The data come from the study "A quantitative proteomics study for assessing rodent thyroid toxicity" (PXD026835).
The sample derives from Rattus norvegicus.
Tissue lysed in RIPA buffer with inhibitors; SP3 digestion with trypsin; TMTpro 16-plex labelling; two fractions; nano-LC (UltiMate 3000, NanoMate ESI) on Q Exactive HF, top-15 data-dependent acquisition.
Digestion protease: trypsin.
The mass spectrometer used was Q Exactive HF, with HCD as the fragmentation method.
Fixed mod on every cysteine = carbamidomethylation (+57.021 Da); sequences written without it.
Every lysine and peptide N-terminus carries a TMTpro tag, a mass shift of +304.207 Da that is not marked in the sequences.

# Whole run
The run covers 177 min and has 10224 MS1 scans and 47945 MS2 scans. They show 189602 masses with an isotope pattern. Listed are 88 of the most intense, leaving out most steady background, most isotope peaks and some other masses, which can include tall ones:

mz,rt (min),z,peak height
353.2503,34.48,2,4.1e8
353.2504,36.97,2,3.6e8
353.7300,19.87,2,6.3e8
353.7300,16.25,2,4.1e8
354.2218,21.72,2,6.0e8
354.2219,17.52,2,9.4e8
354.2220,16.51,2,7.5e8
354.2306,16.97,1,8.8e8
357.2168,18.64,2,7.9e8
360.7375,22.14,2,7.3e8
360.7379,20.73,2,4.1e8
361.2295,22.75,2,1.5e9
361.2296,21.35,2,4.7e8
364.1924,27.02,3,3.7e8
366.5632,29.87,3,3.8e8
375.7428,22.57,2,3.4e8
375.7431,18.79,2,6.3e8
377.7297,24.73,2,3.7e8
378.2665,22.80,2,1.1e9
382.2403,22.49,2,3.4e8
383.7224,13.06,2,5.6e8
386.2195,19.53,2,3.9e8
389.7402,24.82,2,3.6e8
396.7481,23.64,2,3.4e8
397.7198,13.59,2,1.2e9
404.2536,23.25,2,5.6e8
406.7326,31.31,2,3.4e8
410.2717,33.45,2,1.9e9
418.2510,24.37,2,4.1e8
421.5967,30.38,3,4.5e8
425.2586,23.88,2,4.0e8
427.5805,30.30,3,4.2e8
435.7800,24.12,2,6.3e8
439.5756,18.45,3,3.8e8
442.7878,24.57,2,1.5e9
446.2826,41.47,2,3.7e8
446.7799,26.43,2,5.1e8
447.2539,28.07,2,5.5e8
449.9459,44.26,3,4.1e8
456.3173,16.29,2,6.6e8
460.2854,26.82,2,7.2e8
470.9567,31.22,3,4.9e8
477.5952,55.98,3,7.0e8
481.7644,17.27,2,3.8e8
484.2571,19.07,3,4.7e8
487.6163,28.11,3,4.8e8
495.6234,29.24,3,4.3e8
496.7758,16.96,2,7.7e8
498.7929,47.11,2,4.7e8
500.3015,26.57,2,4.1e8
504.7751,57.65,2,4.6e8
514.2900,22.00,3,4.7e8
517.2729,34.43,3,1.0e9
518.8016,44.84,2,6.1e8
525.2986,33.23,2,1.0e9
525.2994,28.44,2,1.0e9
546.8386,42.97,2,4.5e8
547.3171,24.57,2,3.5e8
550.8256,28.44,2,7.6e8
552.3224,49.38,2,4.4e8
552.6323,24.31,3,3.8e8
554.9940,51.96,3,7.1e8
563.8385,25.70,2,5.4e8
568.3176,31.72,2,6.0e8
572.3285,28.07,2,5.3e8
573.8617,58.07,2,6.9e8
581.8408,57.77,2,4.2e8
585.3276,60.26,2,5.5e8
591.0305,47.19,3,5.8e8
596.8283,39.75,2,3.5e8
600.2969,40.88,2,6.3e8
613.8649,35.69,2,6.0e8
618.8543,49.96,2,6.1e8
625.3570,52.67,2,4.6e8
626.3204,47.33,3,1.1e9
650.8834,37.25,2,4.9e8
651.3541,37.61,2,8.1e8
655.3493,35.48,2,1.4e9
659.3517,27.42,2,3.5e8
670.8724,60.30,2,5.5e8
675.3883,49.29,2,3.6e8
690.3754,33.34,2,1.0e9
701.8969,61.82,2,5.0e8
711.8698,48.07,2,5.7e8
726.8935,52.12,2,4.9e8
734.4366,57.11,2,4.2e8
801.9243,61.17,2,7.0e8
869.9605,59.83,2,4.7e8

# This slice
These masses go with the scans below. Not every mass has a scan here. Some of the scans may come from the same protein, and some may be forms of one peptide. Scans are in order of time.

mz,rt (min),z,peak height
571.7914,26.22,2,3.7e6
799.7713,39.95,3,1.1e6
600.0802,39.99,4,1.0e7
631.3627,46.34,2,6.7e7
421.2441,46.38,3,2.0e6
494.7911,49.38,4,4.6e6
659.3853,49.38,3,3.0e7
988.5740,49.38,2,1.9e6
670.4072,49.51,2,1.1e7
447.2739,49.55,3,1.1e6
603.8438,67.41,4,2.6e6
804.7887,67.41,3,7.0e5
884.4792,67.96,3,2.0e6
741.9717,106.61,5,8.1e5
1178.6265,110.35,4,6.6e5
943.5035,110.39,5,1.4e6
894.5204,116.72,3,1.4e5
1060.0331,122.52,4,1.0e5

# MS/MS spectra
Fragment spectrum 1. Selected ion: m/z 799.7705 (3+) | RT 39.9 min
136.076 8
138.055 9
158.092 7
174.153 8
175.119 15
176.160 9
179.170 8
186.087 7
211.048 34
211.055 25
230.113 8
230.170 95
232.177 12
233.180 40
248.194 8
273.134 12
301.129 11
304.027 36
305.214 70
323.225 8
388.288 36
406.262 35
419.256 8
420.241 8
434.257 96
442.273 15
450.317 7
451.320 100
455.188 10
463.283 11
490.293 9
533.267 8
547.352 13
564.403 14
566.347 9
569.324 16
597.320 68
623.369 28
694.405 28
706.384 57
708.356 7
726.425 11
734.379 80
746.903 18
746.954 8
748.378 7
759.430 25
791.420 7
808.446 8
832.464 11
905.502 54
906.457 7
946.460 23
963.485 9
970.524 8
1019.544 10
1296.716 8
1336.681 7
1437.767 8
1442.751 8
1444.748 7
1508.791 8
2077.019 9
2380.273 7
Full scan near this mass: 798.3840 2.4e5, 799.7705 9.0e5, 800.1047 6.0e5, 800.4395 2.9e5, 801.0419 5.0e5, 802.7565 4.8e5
Suggested sequence: EYHPDKNPNAGDK, probability 0.99
From: DnaJ homolog subfamily A member 2 (Dnaja2, O35824)
Peak assignments: Imm-Y at 136.08 | internal NA-CO at 158.09 | internal NA at 186.09 | internal YH-CO at 273.13 | internal YH at 301.13 | whole tag at 305.21 | a1 at 406.26 | b1 at 434.26 | y1 at 451.32 | internal PNAGD at 455.19 | internal KN at 547.35 | y2 at 566.35 | a2 at 569.32 | b2 at 597.32 | y3 at 623.37 | y4 at 694.41 | a3 at 706.38 | y8++ at 726.43 | b3 at 734.38 | b7++ at 746.90 | internal PDKN at 759.43 | y5-NH3 at 791.42 | y5 at 808.45 | y10++ at 832.46 | y6 at 905.50 | b5 at 946.46 | internal PDKNPN at 970.52 | y7 at 1019.54

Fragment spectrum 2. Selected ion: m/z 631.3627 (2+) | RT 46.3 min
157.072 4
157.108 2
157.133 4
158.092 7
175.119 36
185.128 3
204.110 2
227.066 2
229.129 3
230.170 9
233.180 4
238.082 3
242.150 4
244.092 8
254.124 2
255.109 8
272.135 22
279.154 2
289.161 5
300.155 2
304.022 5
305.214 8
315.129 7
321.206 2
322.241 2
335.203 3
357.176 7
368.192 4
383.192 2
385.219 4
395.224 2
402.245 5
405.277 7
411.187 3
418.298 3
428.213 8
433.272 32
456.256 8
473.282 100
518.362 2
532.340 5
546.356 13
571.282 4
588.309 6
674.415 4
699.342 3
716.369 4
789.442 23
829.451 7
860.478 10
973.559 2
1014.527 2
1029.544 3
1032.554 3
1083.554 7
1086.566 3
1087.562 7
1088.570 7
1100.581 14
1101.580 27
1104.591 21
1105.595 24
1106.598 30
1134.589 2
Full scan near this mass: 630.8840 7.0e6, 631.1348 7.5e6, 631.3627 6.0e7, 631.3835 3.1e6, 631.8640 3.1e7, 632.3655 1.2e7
Suggested sequence: QIQDAINR, probability 0.99
From: ATP synthase peripheral stalk subunit b, mitochondrial (Atp5pb, P19511)
Peak assignments: y1-H2O at 157.11 | internal AI-CO at 157.13 | y1-NH3 at 158.09 | y1 at 175.12 | internal AI at 185.13 | internal IQ at 242.15 | internal QD at 244.09 | y2-NH3 at 272.14 | y2 at 289.16 | internal DAI at 300.16 | whole tag at 305.21 | internal QDA at 315.13 | internal IQD at 357.18 | y3-NH3 at 385.22 | y3 at 402.25 | a1 at 405.28 | internal IQDA at 428.21 | b1 at 433.27 | y4-NH3 at 456.26 | y4 at 473.28 | a2 at 518.36 | b2 at 546.36 | y5-NH3 at 571.28 | y5 at 588.31 | b3 at 674.42 | y6-NH3 at 699.34 | y6 at 716.37 | b4 at 789.44 | y7 at 829.45 | b5 at 860.48 | b6 at 973.56

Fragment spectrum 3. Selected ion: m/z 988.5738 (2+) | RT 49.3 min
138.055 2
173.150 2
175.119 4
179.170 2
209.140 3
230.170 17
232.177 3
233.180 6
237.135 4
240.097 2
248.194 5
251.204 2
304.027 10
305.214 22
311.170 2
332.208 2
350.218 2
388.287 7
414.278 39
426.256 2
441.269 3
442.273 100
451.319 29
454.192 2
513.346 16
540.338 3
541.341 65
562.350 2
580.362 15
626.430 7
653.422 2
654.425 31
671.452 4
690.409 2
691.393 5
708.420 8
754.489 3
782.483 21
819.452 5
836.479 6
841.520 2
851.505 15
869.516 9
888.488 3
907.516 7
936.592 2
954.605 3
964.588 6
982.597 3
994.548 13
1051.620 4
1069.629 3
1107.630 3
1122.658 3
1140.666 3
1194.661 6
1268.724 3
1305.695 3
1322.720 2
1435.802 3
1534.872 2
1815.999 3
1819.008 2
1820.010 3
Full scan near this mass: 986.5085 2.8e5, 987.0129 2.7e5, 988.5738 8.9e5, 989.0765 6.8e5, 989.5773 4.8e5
Suggested sequence: HVIQSISAQQEK, probability 0.99
From: ATP synthase peripheral stalk subunit b, mitochondrial (Atp5pb, P19511)
Peak assignments: whole tag at 305.21 | a1 at 414.28 | b1 at 442.27 | y1 at 451.32 | a2 at 513.35 | b2 at 541.34 | y2-H2O at 562.35 | y2 at 580.36 | a3 at 626.43 | b3 at 654.43 | y3-H2O at 690.41 | y3-NH3 at 691.39 | y3 at 708.42 | a4 at 754.49 | b4 at 782.48 | y4-NH3 at 819.45 | y4 at 836.48 | a5 at 841.52 | b5-H2O at 851.51 | b5 at 869.52 | y5 at 907.52 | a6 at 954.61 | b6-H2O at 964.59 | b6 at 982.60 | y6 at 994.55 | b7-H2O at 1051.62 | b7 at 1069.63 | y7 at 1107.63 | b8-H2O at 1122.66 | b8 at 1140.67 | y8 at 1194.66 | b9 at 1268.72 | y9-NH3 at 1305.70 | y9 at 1322.72 | y10 at 1435.80 | y11 at 1534.87

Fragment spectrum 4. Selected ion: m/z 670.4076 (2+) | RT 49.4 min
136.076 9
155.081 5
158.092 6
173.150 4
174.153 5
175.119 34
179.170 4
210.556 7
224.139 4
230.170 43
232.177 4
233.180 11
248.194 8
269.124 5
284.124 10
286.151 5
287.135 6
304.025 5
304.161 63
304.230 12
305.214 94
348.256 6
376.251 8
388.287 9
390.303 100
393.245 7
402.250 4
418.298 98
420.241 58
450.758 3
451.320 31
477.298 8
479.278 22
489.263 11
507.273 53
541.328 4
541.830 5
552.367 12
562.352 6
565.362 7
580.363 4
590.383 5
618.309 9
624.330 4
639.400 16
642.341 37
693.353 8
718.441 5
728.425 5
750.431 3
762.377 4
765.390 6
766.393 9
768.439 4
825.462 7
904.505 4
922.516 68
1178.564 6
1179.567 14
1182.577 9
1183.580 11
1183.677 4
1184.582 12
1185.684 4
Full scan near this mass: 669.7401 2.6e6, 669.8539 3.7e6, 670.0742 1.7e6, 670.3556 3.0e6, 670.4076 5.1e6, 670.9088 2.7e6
Suggested sequence: IPGESTK, probability 0.99
From: Omega-amidase NIT2 (Nit2, Q497B0)
Peak assignments: internal PGE at 284.12 | whole tag at 305.21 | a1 at 390.30 | b1 at 418.30 | y1 at 451.32 | y2 at 552.37 | y3 at 639.40 | y4-H2O at 750.43 | y4 at 768.44 | y5 at 825.46 | y6-H2O at 904.51 | y6 at 922.52

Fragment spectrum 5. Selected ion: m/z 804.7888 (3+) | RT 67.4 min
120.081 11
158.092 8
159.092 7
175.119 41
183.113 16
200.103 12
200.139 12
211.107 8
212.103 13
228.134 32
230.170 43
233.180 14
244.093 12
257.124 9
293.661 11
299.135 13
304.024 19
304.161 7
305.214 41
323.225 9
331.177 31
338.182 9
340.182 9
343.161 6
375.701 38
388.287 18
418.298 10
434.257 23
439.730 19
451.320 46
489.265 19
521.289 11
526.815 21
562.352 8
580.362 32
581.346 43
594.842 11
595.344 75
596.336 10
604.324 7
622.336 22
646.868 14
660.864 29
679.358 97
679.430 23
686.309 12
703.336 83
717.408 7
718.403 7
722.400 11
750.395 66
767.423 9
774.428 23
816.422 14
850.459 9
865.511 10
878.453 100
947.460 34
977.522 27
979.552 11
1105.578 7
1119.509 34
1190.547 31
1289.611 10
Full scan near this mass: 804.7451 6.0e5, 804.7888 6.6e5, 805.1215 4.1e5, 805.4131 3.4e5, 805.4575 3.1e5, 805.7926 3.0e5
Suggested sequence: KEGEHMINWVEK, probability 0.98
From: ATP synthase peripheral stalk subunit b, mitochondrial (Atp5pb, P19511)
Peak assignments: Imm-W at 159.09 | whole tag at 305.21 | y1 at 451.32 | b4++ at 526.82 | y2-H2O at 562.35 | y2 at 580.36 | b5++ at 595.34 | b6++ at 660.86 | y3 at 679.43 | b7++ at 717.41 | b8++ at 774.43 | y4 at 865.51 | y5 at 979.55

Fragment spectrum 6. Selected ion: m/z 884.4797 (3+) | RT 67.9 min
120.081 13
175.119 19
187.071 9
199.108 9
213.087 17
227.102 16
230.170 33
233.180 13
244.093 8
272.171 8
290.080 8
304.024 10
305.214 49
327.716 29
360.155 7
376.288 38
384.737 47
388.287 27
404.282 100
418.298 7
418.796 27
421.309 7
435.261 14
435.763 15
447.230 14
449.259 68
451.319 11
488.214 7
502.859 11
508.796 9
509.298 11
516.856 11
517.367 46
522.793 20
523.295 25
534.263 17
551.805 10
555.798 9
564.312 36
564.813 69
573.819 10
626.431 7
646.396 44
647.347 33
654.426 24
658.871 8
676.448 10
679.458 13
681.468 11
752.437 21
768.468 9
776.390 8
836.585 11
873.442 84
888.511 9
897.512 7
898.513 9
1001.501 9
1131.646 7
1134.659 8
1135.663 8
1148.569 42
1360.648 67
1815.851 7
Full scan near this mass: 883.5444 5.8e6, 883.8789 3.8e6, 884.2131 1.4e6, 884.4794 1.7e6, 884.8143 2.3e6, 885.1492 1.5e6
Suggested sequence: VKPVGSDPDFQPELSGAGSR, probability 0.99
From: Thioredoxin-like protein 1 (Txnl1, Q920J4)
Peak assignments: Imm-F at 120.08 | y1 at 175.12 | internal PE-CO at 199.11 | internal DP at 213.09 | internal PE at 227.10 | whole tag at 305.21 | internal PDF at 360.16 | a1 at 376.29 | b1 at 404.28 | b2++ at 418.80 | y5 at 447.23 | internal PDFQ at 488.21 | b4++ at 516.86 | y6 at 534.26 | b7++ at 646.40 | y7 at 647.35 | b9++ at 752.44 | y8 at 776.39 | b2 at 836.59 | y9 at 873.44 | y10 at 1001.50 | y11 at 1148.57 | y13 at 1360.65 | y18 at 1815.85

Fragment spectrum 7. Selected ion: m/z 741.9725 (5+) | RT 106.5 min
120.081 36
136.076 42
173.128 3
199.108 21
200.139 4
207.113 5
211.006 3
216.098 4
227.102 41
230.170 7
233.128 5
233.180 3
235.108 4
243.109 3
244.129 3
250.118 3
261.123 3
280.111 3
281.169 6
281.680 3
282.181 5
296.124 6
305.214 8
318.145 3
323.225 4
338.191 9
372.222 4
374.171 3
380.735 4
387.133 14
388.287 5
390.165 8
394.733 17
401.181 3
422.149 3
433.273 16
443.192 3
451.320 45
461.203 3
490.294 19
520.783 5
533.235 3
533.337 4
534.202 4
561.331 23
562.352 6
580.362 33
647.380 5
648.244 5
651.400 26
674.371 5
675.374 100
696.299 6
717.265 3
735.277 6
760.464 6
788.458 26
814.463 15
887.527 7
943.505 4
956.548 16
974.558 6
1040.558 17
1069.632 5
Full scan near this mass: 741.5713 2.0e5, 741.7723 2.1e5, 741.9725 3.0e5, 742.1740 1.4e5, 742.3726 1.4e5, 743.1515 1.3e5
Suggested sequence: QGANIVSLPECFNSPYGTNYFPEYAEK selected as M+2, probability 0.98
From: Omega-amidase NIT2 (Nit2, Q497B0)
Peak assignments: Imm-F at 120.08 | Imm-Y at 136.08 | internal PE-CO at 199.11 | internal YA-CO at 207.11 | internal TN at 216.10 | internal PE at 227.10 | internal PY-CO at 233.13 | internal YA at 235.11 | internal GAN at 243.11 | internal PY at 261.12 | y2-H2O++ at 281.68 | y2-H2O++ M+1 at 282.18 | whole tag at 305.21 | internal PYG at 318.15 | internal FPE at 374.17 | internal PEC at 387.13 | internal PEY at 390.17 | internal CFN at 422.15 | b1 at 433.27 | y1 at 451.32 | internal PEYA at 461.20 | b2 at 490.29 | y6++ at 520.78 | internal PYGTN at 533.24 | a3 at 533.34 | internal PECF at 534.20 | b3 at 561.33 | y2-H2O at 562.35 | y2 at 580.36 | a4 at 647.38 | internal PECFN at 648.24 | y3 at 651.40 | b4 at 675.37 | internal PYGTNY at 696.30 | internal PECFNS at 735.28 | a5 at 760.46 | b5 at 788.46 | y4 at 814.46 | b6 at 887.53 | y5 at 943.51 | b7-H2O at 956.55 | b7 at 974.56 | y6 at 1040.56 | b8-H2O at 1069.63

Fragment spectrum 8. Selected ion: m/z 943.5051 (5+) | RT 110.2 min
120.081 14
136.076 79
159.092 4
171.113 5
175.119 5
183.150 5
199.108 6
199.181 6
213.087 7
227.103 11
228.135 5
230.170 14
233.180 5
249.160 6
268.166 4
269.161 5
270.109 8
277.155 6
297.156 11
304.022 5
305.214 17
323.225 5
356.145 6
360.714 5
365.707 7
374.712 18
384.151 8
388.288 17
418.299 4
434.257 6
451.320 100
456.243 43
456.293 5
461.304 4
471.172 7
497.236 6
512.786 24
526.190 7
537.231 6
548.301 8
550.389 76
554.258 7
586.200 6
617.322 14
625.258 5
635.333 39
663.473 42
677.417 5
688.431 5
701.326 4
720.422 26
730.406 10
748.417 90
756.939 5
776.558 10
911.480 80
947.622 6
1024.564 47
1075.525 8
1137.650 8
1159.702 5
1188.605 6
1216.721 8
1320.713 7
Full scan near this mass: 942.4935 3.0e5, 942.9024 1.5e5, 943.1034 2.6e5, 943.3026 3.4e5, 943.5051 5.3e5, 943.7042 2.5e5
Suggested sequence: ENSIYLIGGSIPEEDDGKLYNTCAVFGPDGNLLVK selected as M+3, probability 0.90
From: Omega-amidase NIT2 (Nit2, Q497B0)
Peak assignments: Imm-F at 120.08 | Imm-Y at 136.08 | internal IG at 171.11 | internal PE-CO at 199.11 | internal PD at 213.09 | internal PE at 227.10 | internal NL at 228.14 | internal IY-CO at 249.16 | internal GPD at 270.11 | internal IY at 277.16 | whole tag at 305.21 | internal PEE at 356.15 | internal PDGN at 384.15 | b1 at 434.26 | y1 at 451.32 | internal PEED at 471.17 | internal PDGNL at 497.24 | b2 at 548.30 | y2 at 550.39 | internal PEEDD at 586.20 | b3-H2O at 617.32 | b3 at 635.33 | y3 at 663.47 | a4 at 720.42 | b4-H2O at 730.41 | b4 at 748.42 | y4 at 776.56 | b5 at 911.48 | y6 at 947.62 | b6 at 1024.56 | b7 at 1137.65 | y8 at 1159.70 | y9 at 1216.72 | b10-H2O at 1320.71

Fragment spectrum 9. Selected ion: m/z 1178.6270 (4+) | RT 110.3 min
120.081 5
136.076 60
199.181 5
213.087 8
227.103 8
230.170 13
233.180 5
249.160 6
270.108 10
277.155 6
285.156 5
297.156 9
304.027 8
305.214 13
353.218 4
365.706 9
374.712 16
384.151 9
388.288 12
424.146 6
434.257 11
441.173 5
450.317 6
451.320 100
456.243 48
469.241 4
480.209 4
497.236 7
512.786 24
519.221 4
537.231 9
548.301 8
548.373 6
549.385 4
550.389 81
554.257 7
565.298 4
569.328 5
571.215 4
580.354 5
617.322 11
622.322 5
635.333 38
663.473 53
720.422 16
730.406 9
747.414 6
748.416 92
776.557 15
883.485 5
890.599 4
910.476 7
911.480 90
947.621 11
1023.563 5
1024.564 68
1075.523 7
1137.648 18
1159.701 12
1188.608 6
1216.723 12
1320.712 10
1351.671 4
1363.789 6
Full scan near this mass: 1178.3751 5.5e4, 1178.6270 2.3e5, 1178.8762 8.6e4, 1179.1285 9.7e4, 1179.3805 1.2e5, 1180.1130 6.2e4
Suggested sequence: ENSIYLIGGSIPEEDDGKLYNTCAVFGPDGNLLVK selected as M+1, probability 0.90
From: Omega-amidase NIT2 (Nit2, Q497B0)
Peak assignments: Imm-F at 120.08 | Imm-Y at 136.08 | internal PD at 213.09 | internal PE at 227.10 | internal IY-CO at 249.16 | internal GPD at 270.11 | internal IY at 277.16 | internal GNL at 285.16 | whole tag at 305.21 | internal PDGN at 384.15 | b1 at 434.26 | y1 at 451.32 | internal PDGNL at 497.24 | b2 at 548.30 | y2 at 550.39 | y8++ at 580.35 | b3-H2O at 617.32 | b3 at 635.33 | y3 at 663.47 | a4 at 720.42 | b4-H2O at 730.41 | b4 at 748.42 | y4 at 776.56 | a5 at 883.49 | y5 at 890.60 | b5 at 911.48 | y6 at 947.62 | b6 at 1024.56 | b7 at 1137.65 | y8 at 1159.70 | y9 at 1216.72 | b10-H2O at 1320.71 | y10 at 1363.79

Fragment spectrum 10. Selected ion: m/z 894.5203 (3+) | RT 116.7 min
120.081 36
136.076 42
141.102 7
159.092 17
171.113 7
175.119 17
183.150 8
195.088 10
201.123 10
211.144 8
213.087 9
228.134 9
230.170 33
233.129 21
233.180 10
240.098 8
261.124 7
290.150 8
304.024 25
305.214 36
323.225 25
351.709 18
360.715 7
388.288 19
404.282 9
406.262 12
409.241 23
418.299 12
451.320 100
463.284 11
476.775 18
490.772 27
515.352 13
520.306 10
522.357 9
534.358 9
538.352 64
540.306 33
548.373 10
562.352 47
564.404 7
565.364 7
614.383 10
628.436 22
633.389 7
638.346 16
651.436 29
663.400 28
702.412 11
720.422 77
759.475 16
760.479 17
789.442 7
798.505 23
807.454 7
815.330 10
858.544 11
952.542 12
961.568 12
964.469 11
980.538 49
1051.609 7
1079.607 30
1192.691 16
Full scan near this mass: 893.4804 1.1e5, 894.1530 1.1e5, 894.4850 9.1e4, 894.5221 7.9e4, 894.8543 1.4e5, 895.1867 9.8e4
Suggested sequence: TGVTGPYVLGTGLSLYFLSK, probability 0.99
From: ATP synthase peripheral stalk subunit b, mitochondrial (Atp5pb, P19511)
Peak assignments: Imm-F at 120.08 | Imm-Y at 136.08 | internal LG at 171.11 | internal VT at 201.12 | internal PY-CO at 233.13 | internal PY at 261.12 | whole tag at 305.21 | b1 at 406.26 | y1 at 451.32 | b2 at 463.28 | a3 at 534.36 | y2 at 538.35 | b3 at 562.35 | y3 at 651.44 | b4 at 663.40 | b5-H2O at 702.41 | b5 at 720.42 | y4 at 798.51 | a7 at 952.54 | y5 at 961.57 | b7 at 980.54 | a8 at 1051.61 | b8 at 1079.61 | b9 at 1192.69

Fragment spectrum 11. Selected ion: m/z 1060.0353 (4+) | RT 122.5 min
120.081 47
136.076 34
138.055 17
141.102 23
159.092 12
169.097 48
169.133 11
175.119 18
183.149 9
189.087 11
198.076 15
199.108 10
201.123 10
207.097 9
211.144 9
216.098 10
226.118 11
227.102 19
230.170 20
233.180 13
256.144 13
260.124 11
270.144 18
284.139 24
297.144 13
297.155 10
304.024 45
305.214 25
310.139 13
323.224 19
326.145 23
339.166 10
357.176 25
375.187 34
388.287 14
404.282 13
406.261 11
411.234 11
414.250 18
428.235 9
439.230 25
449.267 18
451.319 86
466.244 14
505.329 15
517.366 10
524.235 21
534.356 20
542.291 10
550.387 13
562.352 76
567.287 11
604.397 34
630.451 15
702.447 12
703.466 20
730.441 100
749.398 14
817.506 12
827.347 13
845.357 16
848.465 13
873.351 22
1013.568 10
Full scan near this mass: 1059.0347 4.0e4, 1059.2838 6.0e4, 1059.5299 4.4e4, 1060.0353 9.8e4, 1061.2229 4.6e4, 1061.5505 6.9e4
Suggested sequence: SGLPAPWLSLSGDDSGDLLPGGNLPPEAEPQGVNAFPATS selected as M+2, probability 0.60; else something else, probability 0.40
From: IgG receptor FcRn large subunit p51 (Fcgrt, P13599), if the peptide is right
Peak assignments: Imm-F at 120.08 | Imm-W at 159.09 | y2-H2O at 189.09 | y2 at 207.10 | y3-H2O at 260.12 | internal PAT at 270.14 | whole tag at 305.21 | internal PGGN at 326.15 | y4-H2O at 357.18 | y4 at 375.19 | internal PGGNL at 439.23 | b2 at 449.27 | internal PPEAE at 524.24 | a3 at 534.36 | b3 at 562.35 | internal PQGVNA at 567.29 | a5 at 702.45 | b5 at 730.44 | b7 at 1013.57

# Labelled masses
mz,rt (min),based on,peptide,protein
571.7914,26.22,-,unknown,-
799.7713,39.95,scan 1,EYHPDKNPNAGDK,Dnaja2
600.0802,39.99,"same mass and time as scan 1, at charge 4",EYHPDKNPNAGDK,Dnaja2
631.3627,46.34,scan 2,QIQDAINR,Atp5pb
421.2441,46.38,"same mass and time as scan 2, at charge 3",QIQDAINR,Atp5pb
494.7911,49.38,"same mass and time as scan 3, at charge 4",HVIQSISAQQEK,Atp5pb
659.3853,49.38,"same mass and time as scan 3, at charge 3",HVIQSISAQQEK,Atp5pb
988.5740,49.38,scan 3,HVIQSISAQQEK,Atp5pb
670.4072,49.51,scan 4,IPGESTK,Nit2
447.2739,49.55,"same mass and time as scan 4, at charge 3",IPGESTK,Nit2
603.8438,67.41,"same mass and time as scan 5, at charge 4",KEGEHMINWVEK,Atp5pb
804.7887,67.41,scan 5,KEGEHMINWVEK,Atp5pb
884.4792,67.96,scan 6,VKPVGSDPDFQPELSGAGSR,Txnl1
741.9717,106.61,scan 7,QGANIVSLPECFNSPYGTNYFPEYAEK selected as M+2,Nit2
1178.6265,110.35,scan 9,ENSIYLIGGSIPEEDDGKLYNTCAVFGPDGNLLVK selected as M+1,Nit2
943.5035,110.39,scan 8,ENSIYLIGGSIPEEDDGKLYNTCAVFGPDGNLLVK selected as M+3,Nit2
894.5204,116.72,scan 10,TGVTGPYVLGTGLSLYFLSK,Atp5pb
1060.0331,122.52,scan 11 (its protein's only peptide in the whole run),SGLPAPWLSLSGDDSGDLLPGGNLPPEAEPQGVNAFPATS selected as M+2 (uncertain),"Fcgrt, if the peptide is right (rests on one peptide)"

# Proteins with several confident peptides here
- Scans 2, 3, 5 and 10: 4 peptides of ATP synthase peripheral stalk subunit b, mitochondrial (Atp5pb, P19511). These scans cover residues 71-90, 145-152 and 210-233 of its 256 residues.
- Scans 4, 7, 8 and 9: 3 peptides of Omega-amidase NIT2 (Nit2, Q497B0). These scans cover residues 34-67 and 75-109 of its 276 residues.